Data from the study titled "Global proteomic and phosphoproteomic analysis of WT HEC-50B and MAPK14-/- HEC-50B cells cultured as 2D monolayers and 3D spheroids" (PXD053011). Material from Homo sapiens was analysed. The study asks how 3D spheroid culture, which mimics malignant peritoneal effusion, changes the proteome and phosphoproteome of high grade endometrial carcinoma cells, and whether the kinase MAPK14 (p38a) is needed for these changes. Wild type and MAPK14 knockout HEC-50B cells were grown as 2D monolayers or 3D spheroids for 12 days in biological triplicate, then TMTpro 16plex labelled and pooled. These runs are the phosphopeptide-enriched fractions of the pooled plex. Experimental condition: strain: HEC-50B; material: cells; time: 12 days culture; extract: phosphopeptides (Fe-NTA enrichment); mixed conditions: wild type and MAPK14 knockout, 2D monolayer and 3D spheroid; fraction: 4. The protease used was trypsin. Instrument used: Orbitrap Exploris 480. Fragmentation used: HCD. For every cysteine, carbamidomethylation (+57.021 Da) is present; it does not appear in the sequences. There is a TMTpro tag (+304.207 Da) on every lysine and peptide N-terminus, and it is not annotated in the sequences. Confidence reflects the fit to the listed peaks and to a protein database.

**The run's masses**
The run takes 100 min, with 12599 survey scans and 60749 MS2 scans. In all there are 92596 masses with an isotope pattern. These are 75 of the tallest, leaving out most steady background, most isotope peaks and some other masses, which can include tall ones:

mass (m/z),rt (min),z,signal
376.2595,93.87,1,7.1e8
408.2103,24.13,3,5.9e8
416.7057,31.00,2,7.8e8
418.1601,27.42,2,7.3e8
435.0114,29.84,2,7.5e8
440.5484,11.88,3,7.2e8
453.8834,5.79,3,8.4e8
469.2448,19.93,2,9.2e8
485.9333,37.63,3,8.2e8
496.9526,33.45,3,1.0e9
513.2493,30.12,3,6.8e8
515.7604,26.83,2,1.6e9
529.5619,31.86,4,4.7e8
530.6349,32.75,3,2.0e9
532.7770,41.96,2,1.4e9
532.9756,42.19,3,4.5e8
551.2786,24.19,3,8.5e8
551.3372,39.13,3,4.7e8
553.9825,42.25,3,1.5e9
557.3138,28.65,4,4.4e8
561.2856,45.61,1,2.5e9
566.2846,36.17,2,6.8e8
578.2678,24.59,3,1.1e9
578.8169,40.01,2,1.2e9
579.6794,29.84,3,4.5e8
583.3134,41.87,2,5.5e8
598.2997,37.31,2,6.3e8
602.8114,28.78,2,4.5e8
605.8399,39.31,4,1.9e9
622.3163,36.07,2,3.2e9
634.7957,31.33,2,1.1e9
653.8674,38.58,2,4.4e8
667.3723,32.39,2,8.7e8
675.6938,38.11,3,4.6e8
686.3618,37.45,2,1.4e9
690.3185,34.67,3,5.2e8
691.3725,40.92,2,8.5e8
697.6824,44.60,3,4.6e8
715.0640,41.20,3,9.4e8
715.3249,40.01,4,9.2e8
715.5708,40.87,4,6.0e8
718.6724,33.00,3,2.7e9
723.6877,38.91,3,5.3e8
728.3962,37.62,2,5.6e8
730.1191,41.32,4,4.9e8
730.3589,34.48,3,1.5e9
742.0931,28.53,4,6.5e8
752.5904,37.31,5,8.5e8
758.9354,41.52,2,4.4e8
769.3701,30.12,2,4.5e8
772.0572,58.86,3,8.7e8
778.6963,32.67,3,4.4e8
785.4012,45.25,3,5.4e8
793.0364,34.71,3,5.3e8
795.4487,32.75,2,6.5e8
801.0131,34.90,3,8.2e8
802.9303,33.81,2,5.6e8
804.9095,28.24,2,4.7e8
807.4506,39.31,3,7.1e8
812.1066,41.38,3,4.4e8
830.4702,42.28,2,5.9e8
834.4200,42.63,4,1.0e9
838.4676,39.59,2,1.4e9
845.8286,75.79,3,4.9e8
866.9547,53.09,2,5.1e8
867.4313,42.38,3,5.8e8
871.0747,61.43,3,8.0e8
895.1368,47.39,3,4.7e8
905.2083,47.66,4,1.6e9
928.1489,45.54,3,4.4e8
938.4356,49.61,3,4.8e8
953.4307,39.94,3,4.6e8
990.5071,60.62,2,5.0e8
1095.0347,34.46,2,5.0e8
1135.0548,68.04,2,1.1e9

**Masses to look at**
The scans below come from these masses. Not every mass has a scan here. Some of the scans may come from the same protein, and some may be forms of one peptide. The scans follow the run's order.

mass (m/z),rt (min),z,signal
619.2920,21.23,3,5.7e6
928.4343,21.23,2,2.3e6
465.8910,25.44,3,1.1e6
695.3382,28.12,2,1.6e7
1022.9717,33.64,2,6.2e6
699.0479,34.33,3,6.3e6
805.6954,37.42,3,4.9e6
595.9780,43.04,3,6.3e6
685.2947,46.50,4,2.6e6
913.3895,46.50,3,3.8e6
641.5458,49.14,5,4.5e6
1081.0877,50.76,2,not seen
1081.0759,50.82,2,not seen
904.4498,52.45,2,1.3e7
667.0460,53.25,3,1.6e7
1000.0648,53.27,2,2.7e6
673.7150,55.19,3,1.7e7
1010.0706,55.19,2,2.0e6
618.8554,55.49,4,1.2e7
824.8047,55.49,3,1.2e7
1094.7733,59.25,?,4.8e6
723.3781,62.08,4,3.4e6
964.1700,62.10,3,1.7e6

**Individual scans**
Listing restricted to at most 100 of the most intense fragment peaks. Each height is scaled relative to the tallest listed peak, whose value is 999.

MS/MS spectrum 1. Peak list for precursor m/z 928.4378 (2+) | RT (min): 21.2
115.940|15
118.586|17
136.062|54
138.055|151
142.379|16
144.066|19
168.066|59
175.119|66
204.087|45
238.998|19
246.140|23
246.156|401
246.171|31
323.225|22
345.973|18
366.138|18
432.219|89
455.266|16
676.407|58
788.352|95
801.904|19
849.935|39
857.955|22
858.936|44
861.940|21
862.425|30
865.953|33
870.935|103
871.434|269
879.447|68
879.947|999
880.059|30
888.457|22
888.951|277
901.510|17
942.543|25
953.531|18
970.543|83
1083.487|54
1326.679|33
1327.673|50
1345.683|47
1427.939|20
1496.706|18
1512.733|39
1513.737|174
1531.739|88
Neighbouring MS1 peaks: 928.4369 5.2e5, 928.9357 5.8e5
Suggested sequence: AGSRPQS(ph)PSGDADAR
Confidence: strong, 85%
Assigned peaks: 175.119 -> y1, 246.156 -> y2, 432.219 -> y4, 676.407 -> b4, 788.352 -> y8, 879.447 -> p-H3PO4++, 901.510 -> b6, 970.543 -> b7-H3PO4, 1326.679 -> b11-H3PO4, 1327.673 -> b11-H3PO4 isotope, 1512.733 -> b13-H3PO4

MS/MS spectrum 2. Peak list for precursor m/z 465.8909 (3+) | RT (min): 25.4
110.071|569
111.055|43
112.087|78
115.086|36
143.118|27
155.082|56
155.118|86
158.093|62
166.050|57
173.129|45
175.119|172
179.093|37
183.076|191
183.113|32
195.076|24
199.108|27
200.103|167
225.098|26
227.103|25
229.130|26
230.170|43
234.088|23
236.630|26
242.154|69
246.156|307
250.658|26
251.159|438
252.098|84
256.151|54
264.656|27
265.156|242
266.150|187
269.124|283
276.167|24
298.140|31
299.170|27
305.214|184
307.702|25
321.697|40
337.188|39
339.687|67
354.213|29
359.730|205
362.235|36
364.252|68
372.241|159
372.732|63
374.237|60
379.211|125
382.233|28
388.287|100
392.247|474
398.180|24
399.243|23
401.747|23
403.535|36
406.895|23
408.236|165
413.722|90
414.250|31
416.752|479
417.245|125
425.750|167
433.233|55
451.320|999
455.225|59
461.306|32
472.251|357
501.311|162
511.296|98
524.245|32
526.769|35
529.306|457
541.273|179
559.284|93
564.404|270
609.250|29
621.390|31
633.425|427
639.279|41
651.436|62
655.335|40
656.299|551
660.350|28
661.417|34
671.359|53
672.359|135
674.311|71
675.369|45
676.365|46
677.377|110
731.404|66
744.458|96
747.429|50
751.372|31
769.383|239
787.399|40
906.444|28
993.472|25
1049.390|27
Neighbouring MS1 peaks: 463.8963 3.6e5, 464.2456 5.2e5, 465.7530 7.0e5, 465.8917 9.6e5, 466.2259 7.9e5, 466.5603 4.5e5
Suggested sequence: SHLDS(ph)PEAR
Confidence: very strong, 99%
Assigned peaks: 110.071 -> immonium H, 112.087 -> immonium R-NH3, 158.093 -> y1-NH3, 175.119 -> y1, 229.130 -> y2-NH3, 236.630 -> y4++, 246.156 -> y2, 252.098 -> y6+++, 256.151 -> b2-H2O++, 265.156 -> b2++, 298.140 -> internal PEA, 305.214 -> intact tag, 321.697 -> b3++, 364.252 -> a1, 379.211 -> b4++, 392.247 -> b1, 413.722 -> b5-H3PO4++, 433.233 -> p-H3PO4+++, 455.225 -> y4-NH3, 472.251 -> y4, 501.311 -> a2, 511.296 -> b2-H2O, 526.769 -> b7-H3PO4++, 529.306 -> b2, 541.273 -> y5-H3PO4, 656.299 -> y6-H3PO4, 769.383 -> y7-H3PO4, 906.444 -> y8-H3PO4

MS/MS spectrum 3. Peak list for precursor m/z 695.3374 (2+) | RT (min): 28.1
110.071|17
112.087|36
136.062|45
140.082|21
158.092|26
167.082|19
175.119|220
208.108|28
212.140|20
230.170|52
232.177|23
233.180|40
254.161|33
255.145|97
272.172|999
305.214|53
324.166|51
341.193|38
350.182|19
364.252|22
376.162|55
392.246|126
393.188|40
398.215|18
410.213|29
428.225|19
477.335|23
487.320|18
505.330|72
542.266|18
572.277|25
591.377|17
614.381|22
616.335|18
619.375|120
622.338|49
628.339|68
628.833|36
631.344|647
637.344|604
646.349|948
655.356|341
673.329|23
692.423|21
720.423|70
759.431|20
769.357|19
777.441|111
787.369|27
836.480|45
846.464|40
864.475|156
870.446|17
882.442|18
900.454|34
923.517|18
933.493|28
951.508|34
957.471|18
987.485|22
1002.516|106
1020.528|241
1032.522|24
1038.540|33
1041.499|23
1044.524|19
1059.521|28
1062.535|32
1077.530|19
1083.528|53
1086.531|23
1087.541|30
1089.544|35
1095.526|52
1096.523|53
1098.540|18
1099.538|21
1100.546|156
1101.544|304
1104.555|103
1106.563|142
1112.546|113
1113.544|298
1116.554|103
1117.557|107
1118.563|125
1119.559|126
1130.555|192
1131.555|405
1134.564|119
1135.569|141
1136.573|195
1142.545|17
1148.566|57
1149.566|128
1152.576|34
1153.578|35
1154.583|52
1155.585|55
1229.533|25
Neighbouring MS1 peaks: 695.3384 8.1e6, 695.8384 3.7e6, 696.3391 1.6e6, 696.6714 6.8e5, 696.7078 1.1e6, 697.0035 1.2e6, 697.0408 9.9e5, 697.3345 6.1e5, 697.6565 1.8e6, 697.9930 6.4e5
Suggested sequence: SLNTGSSS(ph)PR
Confidence: very strong, 99%
Assigned peaks: 112.087 -> immonium R-NH3, 158.092 -> y1-NH3, 175.119 -> y1, 254.161 -> y2-H2O, 255.145 -> y2-NH3, 272.172 -> y2, 305.214 -> intact tag, 341.193 -> y3-H3PO4, 364.252 -> a1, 392.246 -> b1, 428.225 -> y4-H3PO4, 477.335 -> a2, 487.320 -> b2-H2O, 505.330 -> b2, 572.277 -> y6-H3PO4, 591.377 -> a3, 619.375 -> b3, 646.349 -> p-H3PO4++, 673.329 -> y7-H3PO4, 692.423 -> a4, 720.423 -> b4, 759.431 -> b5-H2O, 777.441 -> b5, 787.369 -> y8-H3PO4, 836.480 -> a6, 846.464 -> b6-H2O, 864.475 -> b6, 900.454 -> y9-H3PO4, 923.517 -> a7, 933.493 -> b7-H2O, 951.508 -> b7, 1020.528 -> b8-H3PO4

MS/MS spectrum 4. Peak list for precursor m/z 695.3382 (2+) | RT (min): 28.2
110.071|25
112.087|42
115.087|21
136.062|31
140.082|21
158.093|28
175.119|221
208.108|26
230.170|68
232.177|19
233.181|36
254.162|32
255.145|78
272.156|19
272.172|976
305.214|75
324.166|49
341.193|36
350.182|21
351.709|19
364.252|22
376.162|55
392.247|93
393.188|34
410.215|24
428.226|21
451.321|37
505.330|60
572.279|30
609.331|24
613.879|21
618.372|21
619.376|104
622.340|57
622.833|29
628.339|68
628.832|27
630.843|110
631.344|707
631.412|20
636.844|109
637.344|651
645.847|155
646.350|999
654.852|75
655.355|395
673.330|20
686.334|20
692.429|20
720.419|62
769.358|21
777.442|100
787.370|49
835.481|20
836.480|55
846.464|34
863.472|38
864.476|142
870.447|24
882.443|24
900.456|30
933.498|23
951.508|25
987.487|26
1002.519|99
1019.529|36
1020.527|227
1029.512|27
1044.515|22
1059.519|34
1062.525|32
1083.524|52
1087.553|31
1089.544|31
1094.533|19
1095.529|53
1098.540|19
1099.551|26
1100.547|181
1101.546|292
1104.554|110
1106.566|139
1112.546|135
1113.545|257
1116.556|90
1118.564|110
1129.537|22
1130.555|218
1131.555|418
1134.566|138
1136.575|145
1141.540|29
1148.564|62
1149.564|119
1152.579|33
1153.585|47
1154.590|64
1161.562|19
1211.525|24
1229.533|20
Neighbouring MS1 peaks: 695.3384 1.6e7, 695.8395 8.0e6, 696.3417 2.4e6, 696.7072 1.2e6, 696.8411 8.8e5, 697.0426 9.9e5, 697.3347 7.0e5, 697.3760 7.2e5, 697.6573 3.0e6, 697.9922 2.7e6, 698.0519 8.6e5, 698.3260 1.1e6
Same precursor as scan 3 and at about the same time. The peaks in common include scan 3's b2, b3, b4, b5, b6, b7, y1 and y2.
Suggested sequence: SLNTGSSS(ph)PR
Confidence: very strong, 99%
Assigned peaks: 112.087 -> immonium R-NH3, 158.093 -> y1-NH3, 175.119 -> y1, 254.162 -> y2-H2O, 255.145 -> y2-NH3, 272.172 -> y2, 305.214 -> intact tag, 341.193 -> y3-H3PO4, 364.252 -> a1, 392.247 -> b1, 428.226 -> y4-H3PO4, 505.330 -> b2, 572.279 -> y6-H3PO4, 619.376 -> b3, 646.350 -> p-H3PO4++, 673.330 -> y7-H3PO4, 686.334 -> p-H2O++, 692.429 -> a4, 720.419 -> b4, 777.442 -> b5, 787.370 -> y8-H3PO4, 836.480 -> a6, 846.464 -> b6-H2O, 864.476 -> b6, 900.456 -> y9-H3PO4, 933.498 -> b7-H2O, 951.508 -> b7, 1020.527 -> b8-H3PO4

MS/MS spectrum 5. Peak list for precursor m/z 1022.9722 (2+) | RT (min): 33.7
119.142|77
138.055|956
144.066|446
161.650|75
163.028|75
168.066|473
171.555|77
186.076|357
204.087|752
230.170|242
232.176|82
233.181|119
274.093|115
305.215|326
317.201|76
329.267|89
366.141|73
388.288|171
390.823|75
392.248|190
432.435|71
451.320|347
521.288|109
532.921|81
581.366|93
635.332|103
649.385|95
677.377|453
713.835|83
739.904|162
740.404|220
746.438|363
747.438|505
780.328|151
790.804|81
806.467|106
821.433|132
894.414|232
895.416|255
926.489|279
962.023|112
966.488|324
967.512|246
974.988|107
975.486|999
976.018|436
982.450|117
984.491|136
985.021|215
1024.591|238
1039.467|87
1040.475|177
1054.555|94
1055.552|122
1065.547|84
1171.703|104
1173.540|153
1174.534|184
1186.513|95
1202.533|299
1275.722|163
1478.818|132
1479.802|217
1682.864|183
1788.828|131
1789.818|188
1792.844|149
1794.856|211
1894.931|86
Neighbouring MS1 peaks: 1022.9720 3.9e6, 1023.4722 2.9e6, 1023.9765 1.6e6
Suggested sequence: none found

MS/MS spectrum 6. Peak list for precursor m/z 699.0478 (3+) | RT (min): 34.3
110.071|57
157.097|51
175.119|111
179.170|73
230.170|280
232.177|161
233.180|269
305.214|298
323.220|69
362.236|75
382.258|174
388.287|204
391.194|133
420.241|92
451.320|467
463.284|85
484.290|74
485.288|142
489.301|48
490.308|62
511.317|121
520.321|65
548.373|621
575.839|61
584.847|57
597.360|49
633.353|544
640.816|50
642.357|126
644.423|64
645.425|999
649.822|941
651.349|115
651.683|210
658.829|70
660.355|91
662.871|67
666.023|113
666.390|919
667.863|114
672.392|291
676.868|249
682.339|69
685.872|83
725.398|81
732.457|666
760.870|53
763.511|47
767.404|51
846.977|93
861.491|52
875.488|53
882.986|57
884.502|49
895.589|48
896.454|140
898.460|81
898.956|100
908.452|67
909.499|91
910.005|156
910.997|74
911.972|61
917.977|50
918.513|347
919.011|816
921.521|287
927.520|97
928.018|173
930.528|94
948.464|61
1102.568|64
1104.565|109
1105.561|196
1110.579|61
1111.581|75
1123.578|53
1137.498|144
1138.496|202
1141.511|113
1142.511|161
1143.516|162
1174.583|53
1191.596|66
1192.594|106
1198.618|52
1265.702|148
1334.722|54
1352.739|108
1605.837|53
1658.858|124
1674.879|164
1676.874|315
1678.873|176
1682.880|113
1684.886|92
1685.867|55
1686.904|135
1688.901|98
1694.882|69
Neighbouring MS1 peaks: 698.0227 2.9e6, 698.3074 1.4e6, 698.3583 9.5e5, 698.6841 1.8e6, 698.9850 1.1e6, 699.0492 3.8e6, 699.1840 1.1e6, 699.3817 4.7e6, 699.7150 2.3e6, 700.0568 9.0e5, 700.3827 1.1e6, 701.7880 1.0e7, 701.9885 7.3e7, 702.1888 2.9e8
Suggested sequence: GTKGS(ph)EDSPPK
Confidence: very strong, 99%
Assigned peaks: 305.214 -> intact tag, 323.220 -> y3++, 362.236 -> b1, 451.320 -> y1, 463.284 -> b2, 511.317 -> b5-H3PO4++, 548.373 -> y2, 575.839 -> b6-H3PO4++, 633.353 -> b7-H3PO4++, 645.425 -> y3, 666.390 -> p-H3PO4+++, 676.868 -> b8-H3PO4++, 682.339 -> b7++, 725.398 -> b9-H3PO4++, 732.457 -> y4, 895.589 -> b3, 1143.516 -> y7, 1265.702 -> b7-H3PO4, 1352.739 -> b8-H3PO4

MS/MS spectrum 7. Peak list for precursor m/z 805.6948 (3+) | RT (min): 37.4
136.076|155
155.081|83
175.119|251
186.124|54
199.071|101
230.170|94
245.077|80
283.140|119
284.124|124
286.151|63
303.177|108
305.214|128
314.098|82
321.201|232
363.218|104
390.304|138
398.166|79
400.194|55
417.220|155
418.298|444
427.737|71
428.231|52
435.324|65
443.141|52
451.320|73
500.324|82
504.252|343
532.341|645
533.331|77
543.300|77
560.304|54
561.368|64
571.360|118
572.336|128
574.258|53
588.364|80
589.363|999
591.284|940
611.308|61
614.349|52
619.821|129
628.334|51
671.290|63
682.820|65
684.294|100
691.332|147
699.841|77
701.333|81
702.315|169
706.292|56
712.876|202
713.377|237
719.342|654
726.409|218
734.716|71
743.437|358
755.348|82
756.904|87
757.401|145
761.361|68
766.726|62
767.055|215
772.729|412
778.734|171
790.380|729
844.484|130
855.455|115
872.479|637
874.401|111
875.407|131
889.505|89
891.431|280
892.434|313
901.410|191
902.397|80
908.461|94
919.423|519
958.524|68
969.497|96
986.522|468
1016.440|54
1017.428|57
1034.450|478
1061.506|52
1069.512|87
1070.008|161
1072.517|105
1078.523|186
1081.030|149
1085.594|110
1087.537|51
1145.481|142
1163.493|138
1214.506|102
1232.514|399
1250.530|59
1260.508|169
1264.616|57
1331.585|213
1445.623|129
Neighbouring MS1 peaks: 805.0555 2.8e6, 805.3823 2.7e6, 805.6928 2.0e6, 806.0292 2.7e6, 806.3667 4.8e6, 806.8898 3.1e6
Suggested sequence: LNGPGENVS(ph)EDEAQSSNQR
Confidence: very strong, 99%
Assigned peaks: 155.081 -> internal GP, 175.119 -> y1, 245.077 -> internal ED, 284.124 -> internal PGE, 286.151 -> y2-NH3, 303.177 -> y2, 305.214 -> intact tag, 390.304 -> a1, 398.166 -> internal PGEN, 400.194 -> y3-NH3, 417.220 -> y3, 418.298 -> b1, 504.252 -> y4, 532.341 -> b2, 561.368 -> a3, 572.336 -> b3-NH3, 574.258 -> y5-NH3, 589.363 -> b3, 591.284 -> y5, 701.333 -> y6-H2O, 702.315 -> y6-NH3, 719.342 -> y6, 726.409 -> b5-NH3, 743.437 -> b5, 790.380 -> y7, 844.484 -> a6, 855.455 -> b6-NH3, 872.479 -> b6, 901.410 -> y8-H2O, 902.397 -> y8-NH3, 919.423 -> y8, 958.524 -> a7, 969.497 -> b7-NH3, 986.522 -> b7, 1016.440 -> y9-H2O, 1017.428 -> y9-NH3, 1034.450 -> y9, 1085.594 -> b8, 1145.481 -> y10-H2O, 1163.493 -> y10, 1232.514 -> y11-H3PO4, 1331.585 -> y12-H3PO4, 1445.623 -> y13-H3PO4

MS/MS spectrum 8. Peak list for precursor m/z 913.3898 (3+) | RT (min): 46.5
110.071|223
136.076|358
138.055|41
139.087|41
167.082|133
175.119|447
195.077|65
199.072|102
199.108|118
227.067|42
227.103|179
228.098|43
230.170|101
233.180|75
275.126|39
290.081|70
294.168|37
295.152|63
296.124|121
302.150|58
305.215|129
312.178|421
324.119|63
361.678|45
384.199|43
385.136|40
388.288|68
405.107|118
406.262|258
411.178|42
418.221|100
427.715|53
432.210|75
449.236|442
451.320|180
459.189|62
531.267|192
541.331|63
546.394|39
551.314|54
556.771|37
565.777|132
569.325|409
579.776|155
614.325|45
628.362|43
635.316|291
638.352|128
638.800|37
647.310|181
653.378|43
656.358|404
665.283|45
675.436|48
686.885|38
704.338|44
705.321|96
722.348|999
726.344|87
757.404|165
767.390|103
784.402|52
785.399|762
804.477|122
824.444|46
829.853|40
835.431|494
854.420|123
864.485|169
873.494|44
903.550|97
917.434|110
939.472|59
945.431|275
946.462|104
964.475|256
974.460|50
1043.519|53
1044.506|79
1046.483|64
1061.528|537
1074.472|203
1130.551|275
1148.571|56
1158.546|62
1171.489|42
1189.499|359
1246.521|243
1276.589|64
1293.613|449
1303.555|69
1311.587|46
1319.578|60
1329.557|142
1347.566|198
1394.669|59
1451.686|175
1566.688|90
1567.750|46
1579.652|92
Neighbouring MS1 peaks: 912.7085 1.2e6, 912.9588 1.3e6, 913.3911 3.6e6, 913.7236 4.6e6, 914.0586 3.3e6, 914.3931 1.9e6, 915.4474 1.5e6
Suggested sequence: TYSECEDGTYS(ph)PEISWHHR
Confidence: very strong, 99%
Assigned peaks: 110.071 -> immonium H, 136.076 -> immonium Y, 175.119 -> y1, 199.108 -> internal PE-CO, 227.103 -> internal PE, 275.126 -> internal HH, 290.081 -> internal EC, 294.168 -> y2-H2O, 295.152 -> y2-NH3, 305.215 -> intact tag, 312.178 -> y2, 361.678 -> y5++, 405.107 -> internal CED, 406.262 -> b1, 411.178 -> internal SWH, 418.221 -> y6++, 432.210 -> y3-NH3, 449.236 -> y3, 531.267 -> y8++, 541.331 -> a2, 551.314 -> b2-H2O, 565.777 -> y9-H3PO4++, 569.325 -> b2, 628.362 -> a3, 635.316 -> y4, 638.352 -> b3-H2O, 647.310 -> y10-H3PO4++, 656.358 -> b3, 704.338 -> y5-H2O, 705.321 -> y5-NH3, 722.348 -> y5, 726.344 -> y12-H3PO4++, 757.404 -> a4, 767.390 -> b4-H2O, 785.399 -> b4, 835.431 -> y6, 917.434 -> a5, 945.431 -> b5, 946.462 -> y7-H2O, 964.475 -> y7, 1043.519 -> y8-H2O, 1044.506 -> y8-NH3, 1046.483 -> a6, 1061.528 -> y8, 1074.472 -> b6, 1130.551 -> y9-H3PO4, 1171.489 -> b7-H2O, 1189.499 -> b7, 1246.521 -> b8, 1293.613 -> y10-H3PO4, 1319.578 -> a9, 1329.557 -> b9-H2O, 1347.566 -> b9, 1394.669 -> y11-H3PO4, 1451.686 -> y12-H3PO4, 1579.652 -> b11-H3PO4

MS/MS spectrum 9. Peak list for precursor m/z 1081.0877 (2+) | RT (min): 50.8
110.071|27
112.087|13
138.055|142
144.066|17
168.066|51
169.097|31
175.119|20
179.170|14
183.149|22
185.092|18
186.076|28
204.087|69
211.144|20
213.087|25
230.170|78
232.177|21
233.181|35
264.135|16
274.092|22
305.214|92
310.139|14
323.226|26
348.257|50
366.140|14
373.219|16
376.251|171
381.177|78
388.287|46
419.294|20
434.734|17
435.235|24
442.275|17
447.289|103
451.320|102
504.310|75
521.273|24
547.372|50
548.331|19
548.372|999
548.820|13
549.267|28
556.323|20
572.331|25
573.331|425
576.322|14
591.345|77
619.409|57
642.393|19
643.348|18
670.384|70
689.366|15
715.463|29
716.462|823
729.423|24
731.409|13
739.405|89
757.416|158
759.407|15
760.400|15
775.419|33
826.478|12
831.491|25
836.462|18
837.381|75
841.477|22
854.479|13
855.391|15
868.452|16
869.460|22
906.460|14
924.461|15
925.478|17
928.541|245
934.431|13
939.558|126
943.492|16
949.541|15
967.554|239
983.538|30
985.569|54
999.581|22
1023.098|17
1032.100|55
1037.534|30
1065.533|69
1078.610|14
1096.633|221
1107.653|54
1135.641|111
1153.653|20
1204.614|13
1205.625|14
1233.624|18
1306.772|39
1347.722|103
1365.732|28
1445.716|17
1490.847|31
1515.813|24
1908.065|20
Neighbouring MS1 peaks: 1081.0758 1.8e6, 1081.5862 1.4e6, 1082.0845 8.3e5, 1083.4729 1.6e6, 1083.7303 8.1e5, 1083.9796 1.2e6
Suggested sequence: AAGS(ph)PSPLPAPDPAPK
Confidence: strong, 85%
Assigned peaks: 169.097 -> internal PA, 183.149 -> internal PL-CO, 185.092 -> internal PS, 211.144 -> internal PL, 213.087 -> internal PD, 305.214 -> intact tag, 310.139 -> internal PDP, 348.257 -> a1, 376.251 -> b1, 381.177 -> internal PAPD, 419.294 -> a2, 447.289 -> b2, 451.320 -> y1, 504.310 -> b3, 548.372 -> y2, 548.820 -> y8++, 549.267 -> internal PAPDPA, 573.331 -> b4-H3PO4, 619.409 -> y3, 670.384 -> b5-H3PO4, 716.462 -> y4, 757.416 -> b6-H3PO4, 831.491 -> y5, 837.381 -> b6-H2O, 855.391 -> b6, 928.541 -> y6, 934.431 -> b7-H2O, 967.554 -> b8-H3PO4, 999.581 -> y7, 1032.100 -> p-H3PO4++, 1037.534 -> a8, 1065.533 -> b8, 1096.633 -> y8, 1135.641 -> b10-H3PO4, 1205.625 -> a10, 1233.624 -> b10, 1306.772 -> y10, 1347.722 -> b12-H3PO4, 1490.847 -> y12, 1515.813 -> b14-H3PO4

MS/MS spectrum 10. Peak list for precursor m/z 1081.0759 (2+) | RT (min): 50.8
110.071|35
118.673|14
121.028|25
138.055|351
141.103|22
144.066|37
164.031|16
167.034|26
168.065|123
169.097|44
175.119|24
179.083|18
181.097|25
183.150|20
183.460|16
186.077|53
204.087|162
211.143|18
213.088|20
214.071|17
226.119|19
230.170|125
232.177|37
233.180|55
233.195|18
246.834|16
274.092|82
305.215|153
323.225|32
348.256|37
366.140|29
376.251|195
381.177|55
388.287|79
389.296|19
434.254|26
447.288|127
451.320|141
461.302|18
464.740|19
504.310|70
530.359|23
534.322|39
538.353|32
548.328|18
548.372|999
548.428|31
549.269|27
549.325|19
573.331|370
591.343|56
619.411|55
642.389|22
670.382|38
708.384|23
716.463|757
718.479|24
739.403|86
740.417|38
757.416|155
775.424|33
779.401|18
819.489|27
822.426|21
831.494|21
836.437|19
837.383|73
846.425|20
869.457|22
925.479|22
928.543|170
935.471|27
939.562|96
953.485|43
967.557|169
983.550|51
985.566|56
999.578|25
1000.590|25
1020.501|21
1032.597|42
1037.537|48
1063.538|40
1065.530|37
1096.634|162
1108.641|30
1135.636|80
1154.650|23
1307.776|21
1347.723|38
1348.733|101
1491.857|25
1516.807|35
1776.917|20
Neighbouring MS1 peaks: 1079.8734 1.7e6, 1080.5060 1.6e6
The same precursor as scan 9 and at about the same time. A modification may sit on another residue here, which would move the fragments between the two sites. Shared peaks include that scan's y1, y2, y3, y4, y5, y6, y7 and y8.
Suggested sequence: AAGSPS(ph)PLPAPDPAPK
Confidence: weak, 60%
Close rivals: AAGS(ph)PSPLPAPDPAPK - very weak, 30%
The fragments leave the site open.
Assigned peaks (top candidate): 141.103 -> internal PA-CO, 169.097 -> internal PA, 183.150 -> internal PL-CO, 211.143 -> internal PL, 213.088 -> internal PD, 305.215 -> intact tag, 348.256 -> a1, 376.251 -> b1, 381.177 -> internal PAPD, 447.288 -> b2, 451.320 -> y1, 504.310 -> b3, 530.359 -> y2-H2O, 548.372 -> y2, 549.269 -> internal PAPDPA, 573.331 -> b4-H2O, 591.343 -> b4, 619.411 -> y3, 670.382 -> b5-H2O, 716.463 -> y4, 757.416 -> b6-H3PO4, 831.494 -> y5, 837.383 -> b6-H2O, 928.543 -> y6, 967.557 -> b8-H3PO4, 999.578 -> y7, 1000.590 -> y7 isotope, 1037.537 -> a8, 1065.530 -> b8, 1096.634 -> y8, 1135.636 -> b10-H3PO4, 1347.723 -> b12-H3PO4

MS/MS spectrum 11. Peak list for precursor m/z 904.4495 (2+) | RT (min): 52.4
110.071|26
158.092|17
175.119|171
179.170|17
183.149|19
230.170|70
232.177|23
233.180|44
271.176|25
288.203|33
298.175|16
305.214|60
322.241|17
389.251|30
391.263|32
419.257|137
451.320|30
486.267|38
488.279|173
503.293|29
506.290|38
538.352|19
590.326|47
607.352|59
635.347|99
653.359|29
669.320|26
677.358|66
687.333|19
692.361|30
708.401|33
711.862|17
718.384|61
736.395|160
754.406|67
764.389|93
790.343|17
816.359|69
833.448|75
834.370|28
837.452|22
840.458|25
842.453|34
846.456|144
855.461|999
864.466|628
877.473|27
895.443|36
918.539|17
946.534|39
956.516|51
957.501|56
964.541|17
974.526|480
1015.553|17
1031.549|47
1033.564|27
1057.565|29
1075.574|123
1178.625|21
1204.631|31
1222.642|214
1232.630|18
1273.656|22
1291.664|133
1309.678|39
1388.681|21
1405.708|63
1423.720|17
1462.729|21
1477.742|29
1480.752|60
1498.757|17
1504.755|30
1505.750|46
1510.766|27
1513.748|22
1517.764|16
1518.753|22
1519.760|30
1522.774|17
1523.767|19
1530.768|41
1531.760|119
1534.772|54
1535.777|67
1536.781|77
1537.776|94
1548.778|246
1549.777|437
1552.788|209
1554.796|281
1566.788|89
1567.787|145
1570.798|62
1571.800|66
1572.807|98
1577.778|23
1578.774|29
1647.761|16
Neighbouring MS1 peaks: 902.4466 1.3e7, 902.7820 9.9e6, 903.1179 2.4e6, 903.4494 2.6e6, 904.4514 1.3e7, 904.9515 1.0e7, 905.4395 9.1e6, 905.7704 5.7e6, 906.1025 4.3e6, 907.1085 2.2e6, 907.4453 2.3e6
Suggested sequence: NS(ph)FTPLSSSNTIR
Confidence: strong, 95%
Assigned peaks: 158.092 -> y1-NH3, 175.119 -> y1, 271.176 -> y2-NH3, 288.203 -> y2, 298.175 -> internal PLS, 305.214 -> intact tag, 389.251 -> y3, 391.263 -> a1, 419.257 -> b1, 486.267 -> y4-NH3, 488.279 -> b2-H3PO4, 503.293 -> y4, 590.326 -> y5, 635.347 -> b3-H3PO4, 677.358 -> y6, 736.395 -> b4-H3PO4, 764.389 -> y7, 816.359 -> b4-H2O, 833.448 -> b5-H3PO4, 834.370 -> b4, 855.461 -> p-H3PO4++, 877.473 -> y8, 895.443 -> p-H2O++, 946.534 -> b6-H3PO4, 956.516 -> y9-H2O, 957.501 -> y9-NH3, 974.526 -> y9, 1033.564 -> b7-H3PO4, 1057.565 -> y10-H2O, 1075.574 -> y10, 1204.631 -> y11-H2O, 1222.642 -> y11, 1291.664 -> y12-H3PO4

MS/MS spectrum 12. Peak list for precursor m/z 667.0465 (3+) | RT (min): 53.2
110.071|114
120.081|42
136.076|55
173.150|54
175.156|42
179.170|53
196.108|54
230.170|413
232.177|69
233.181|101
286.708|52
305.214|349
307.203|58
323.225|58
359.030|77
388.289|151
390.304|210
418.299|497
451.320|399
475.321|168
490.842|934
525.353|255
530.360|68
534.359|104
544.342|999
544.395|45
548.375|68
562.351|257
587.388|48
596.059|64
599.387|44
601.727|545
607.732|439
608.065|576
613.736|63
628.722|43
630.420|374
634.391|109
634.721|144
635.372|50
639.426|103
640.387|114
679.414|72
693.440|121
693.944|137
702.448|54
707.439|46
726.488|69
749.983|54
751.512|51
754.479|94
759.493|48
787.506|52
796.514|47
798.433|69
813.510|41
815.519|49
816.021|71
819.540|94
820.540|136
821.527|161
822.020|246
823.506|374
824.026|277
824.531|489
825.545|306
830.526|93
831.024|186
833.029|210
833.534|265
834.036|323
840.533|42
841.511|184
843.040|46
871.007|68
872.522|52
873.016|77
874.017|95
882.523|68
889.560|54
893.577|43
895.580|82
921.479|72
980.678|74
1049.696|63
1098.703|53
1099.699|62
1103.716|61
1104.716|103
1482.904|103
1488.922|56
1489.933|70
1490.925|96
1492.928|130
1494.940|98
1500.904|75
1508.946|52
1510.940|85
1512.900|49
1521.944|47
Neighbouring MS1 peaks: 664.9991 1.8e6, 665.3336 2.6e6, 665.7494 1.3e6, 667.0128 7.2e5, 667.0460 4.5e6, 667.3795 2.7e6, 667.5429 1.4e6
Suggested sequence: IGS(ph)PLS(ph)PKK
Confidence: very strong, 99%
Assigned peaks: 305.214 -> intact tag, 390.304 -> a1, 418.299 -> b1, 451.320 -> y1, 475.321 -> b2, 490.842 -> y3++, 525.353 -> y4-H3PO4++, 544.342 -> b3-H3PO4, 630.420 -> y6-H3PO4++, 634.391 -> p-H3PO4+++, 634.721 -> p-H3PO4+++ isotope, 679.414 -> y6++, 754.479 -> b5-H3PO4, 921.479 -> b6-H3PO4, 980.678 -> y3, 1049.696 -> y4-H3PO4

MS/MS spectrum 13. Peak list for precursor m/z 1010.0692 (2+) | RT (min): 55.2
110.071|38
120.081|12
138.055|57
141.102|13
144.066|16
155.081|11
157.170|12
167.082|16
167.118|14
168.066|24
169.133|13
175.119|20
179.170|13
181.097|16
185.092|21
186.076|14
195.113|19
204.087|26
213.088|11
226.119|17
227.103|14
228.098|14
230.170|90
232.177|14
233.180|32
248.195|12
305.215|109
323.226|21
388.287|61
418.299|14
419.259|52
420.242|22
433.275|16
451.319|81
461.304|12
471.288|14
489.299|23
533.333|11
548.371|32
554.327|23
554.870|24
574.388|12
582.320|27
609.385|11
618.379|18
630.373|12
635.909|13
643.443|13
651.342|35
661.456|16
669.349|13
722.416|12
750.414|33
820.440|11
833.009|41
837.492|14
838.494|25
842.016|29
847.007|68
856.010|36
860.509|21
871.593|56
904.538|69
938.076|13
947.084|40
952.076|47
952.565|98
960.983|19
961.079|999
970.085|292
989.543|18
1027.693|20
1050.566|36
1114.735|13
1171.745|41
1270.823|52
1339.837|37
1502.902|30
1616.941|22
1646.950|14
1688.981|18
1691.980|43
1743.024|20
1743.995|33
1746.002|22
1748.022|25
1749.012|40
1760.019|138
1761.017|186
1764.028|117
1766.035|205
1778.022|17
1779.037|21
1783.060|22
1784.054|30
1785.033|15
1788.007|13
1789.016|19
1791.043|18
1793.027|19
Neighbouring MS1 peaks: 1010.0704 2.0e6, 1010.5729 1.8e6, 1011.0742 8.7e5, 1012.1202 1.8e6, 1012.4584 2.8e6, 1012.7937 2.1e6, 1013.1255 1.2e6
Suggested sequence: NYS(ph)VGSRPLKPL
Confidence: very strong, 98%
Assigned peaks: 305.215 -> intact tag, 419.259 -> b1, 554.327 -> a2, 582.320 -> b2, 635.909 -> y9++, 643.443 -> y3-H2O, 651.342 -> b3-H3PO4, 661.456 -> y3, 750.414 -> b4-H3PO4, 847.007 -> b10-H3PO4++, 871.593 -> y5, 961.079 -> p-H3PO4++, 1027.693 -> y6, 1050.566 -> b7-H3PO4, 1114.735 -> y7, 1171.745 -> y8, 1270.823 -> y9, 1339.837 -> y10-H3PO4, 1502.902 -> y11-H3PO4

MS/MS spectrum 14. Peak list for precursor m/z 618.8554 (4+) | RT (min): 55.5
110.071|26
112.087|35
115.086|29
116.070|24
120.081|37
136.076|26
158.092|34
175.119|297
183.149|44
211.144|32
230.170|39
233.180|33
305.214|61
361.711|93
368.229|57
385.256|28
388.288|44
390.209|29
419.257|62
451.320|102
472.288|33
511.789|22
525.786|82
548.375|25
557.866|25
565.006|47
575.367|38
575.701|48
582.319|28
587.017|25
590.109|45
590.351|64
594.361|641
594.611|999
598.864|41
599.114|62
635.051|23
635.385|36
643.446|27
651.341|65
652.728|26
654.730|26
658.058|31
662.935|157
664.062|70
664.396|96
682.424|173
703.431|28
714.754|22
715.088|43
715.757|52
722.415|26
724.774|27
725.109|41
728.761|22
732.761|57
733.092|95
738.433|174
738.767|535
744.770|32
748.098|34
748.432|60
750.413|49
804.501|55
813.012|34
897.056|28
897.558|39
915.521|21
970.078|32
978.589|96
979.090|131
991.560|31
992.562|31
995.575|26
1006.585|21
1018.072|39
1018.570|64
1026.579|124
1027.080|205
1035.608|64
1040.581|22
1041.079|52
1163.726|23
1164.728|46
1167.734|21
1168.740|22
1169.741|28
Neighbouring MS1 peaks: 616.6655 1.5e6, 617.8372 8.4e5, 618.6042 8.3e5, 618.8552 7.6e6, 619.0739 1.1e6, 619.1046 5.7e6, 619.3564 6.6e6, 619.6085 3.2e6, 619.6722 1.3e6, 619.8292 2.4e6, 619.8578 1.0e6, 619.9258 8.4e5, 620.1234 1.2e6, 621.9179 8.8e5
Suggested sequence: NYS(ph)VGSRPLKPLSPLR
Confidence: very strong, 98%
Assigned peaks: 112.087 -> immonium R-NH3, 136.076 -> immonium Y, 158.092 -> y1-NH3, 175.119 -> y1, 305.214 -> intact tag, 368.229 -> y3-NH3, 385.256 -> y3, 419.257 -> b1, 472.288 -> y4, 525.786 -> b7-H3PO4++, 557.866 -> y7++, 575.367 -> y13+++, 575.701 -> y13+++ isotope, 582.319 -> b2, 594.361 -> p-H3PO4++++, 594.611 -> p-H3PO4++++ isotope, 643.446 -> internal PLK, 651.341 -> b3-H3PO4, 662.935 -> y9++, 682.424 -> y6, 750.413 -> b4-H3PO4, 804.501 -> y12-NH3++, 813.012 -> y12++, 897.056 -> y14-H3PO4++, 897.558 -> y14-H3PO4++ isotope, 978.589 -> y15-H3PO4++, 979.090 -> y15-H3PO4++ isotope, 1018.570 -> y15-H2O++

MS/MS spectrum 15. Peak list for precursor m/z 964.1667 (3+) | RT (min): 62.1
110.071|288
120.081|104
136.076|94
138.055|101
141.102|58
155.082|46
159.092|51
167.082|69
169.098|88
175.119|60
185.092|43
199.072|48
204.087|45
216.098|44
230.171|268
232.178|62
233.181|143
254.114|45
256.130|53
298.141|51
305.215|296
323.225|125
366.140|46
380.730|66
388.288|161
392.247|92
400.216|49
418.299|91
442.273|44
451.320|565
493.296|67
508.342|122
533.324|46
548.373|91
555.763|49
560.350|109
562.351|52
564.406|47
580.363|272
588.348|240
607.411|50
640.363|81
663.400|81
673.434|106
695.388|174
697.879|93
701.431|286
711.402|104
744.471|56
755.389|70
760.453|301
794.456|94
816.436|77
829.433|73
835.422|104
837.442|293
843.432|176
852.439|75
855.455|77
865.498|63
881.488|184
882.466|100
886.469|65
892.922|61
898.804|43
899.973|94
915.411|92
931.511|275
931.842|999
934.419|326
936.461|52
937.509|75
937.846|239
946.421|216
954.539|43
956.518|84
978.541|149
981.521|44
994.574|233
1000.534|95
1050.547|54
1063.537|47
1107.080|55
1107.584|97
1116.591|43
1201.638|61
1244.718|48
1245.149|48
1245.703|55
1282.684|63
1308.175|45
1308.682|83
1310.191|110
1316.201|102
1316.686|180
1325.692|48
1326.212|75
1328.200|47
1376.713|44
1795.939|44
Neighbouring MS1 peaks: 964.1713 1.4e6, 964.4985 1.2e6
Suggested sequence: STFAGS(ph)PERESIHILSVDEK
Confidence: very strong, 98%
Assigned peaks: 110.071 -> immonium H, 120.081 -> immonium F, 305.215 -> intact tag, 392.247 -> b1, 451.320 -> y1, 493.296 -> b2, 562.351 -> y2-H2O, 580.363 -> y2, 640.363 -> b3, 695.388 -> y3, 711.402 -> b4, 794.456 -> y4, 837.442 -> b6-H3PO4, 843.432 -> b13-H3PO4++, 865.498 -> y12++, 881.488 -> y5, 899.973 -> b14-H3PO4++, 931.511 -> p-H3PO4+++, 956.518 -> b15-H3PO4++, 978.541 -> y14++, 994.574 -> y6, 1063.537 -> b8-H3PO4, 1107.080 -> b18-H3PO4++, 1107.584 -> b18-H3PO4++ isotope, 1244.718 -> y8

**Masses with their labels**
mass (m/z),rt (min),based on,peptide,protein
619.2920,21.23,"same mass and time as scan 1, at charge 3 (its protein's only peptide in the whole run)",AGSRPQS(ph)PSGDADAR,KBTBD11 (rests on one peptide)
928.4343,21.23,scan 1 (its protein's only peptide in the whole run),AGSRPQS(ph)PSGDADAR,KBTBD11 (rests on one peptide)
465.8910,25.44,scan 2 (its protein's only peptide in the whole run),SHLDS(ph)PEAR,RBM42 (rests on one peptide)
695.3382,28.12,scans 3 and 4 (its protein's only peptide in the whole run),SLNTGSSS(ph)PR,TRAFD1 (rests on one peptide)
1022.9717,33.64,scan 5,unassigned,-
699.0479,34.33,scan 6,GTKGS(ph)EDSPPK,PTDSS1
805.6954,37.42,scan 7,LNGPGENVS(ph)EDEAQSSNQR,LARP1B
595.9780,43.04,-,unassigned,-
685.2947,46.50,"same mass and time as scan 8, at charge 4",TYSECEDGTYS(ph)PEISWHHR,PTDSS1
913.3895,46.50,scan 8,TYSECEDGTYS(ph)PEISWHHR,PTDSS1
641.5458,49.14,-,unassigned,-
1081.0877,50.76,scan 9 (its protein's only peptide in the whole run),AAGS(ph)PSPLPAPDPAPK,ASPSCR1 (rests on one peptide)
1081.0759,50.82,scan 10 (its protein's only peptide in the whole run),AAGSPS(ph)PLPAPDPAPK (site uncertain),ASPSCR1 (rests on one peptide)
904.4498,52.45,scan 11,NS(ph)FTPLSSSNTIR,PFKFB2
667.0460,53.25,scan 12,IGS(ph)PLS(ph)PKK,LARP1B
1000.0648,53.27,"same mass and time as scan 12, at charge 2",IGS(ph)PLS(ph)PKK,LARP1B
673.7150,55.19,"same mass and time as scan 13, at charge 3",NYS(ph)VGSRPLKPL,PFKFB2
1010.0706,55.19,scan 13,NYS(ph)VGSRPLKPL,PFKFB2
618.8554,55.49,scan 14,NYS(ph)VGSRPLKPLSPLR,PFKFB2
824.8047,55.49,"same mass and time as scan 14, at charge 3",NYS(ph)VGSRPLKPLSPLR,PFKFB2
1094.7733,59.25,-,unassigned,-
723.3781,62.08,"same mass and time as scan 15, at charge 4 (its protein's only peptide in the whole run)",STFAGS(ph)PERESIHILSVDEK,CWF19L2 (rests on one peptide)
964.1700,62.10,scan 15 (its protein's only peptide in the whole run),STFAGS(ph)PERESIHILSVDEK,CWF19L2 (rests on one peptide)

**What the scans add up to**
- Scans 6 and 8: 2 peptides of Phosphatidylserine synthase 1 (PTDSS1, P48651). These scans cover residues 415-433 and 435-445 of its 473 residues.
- Scans 7 and 12: 2 peptides of La-related protein 1B (LARP1B, Q659C4). These scans cover residues 52-70 and 338-346 of its 914 residues.
- Scans 11, 13 and 14: 3 peptides of 6-phosphofructo-2-kinase/fructose-2,6-bisphosphatase 2 (PFKFB2, O60825). These scans cover residues 465-477 and 481-496 of its 505 residues.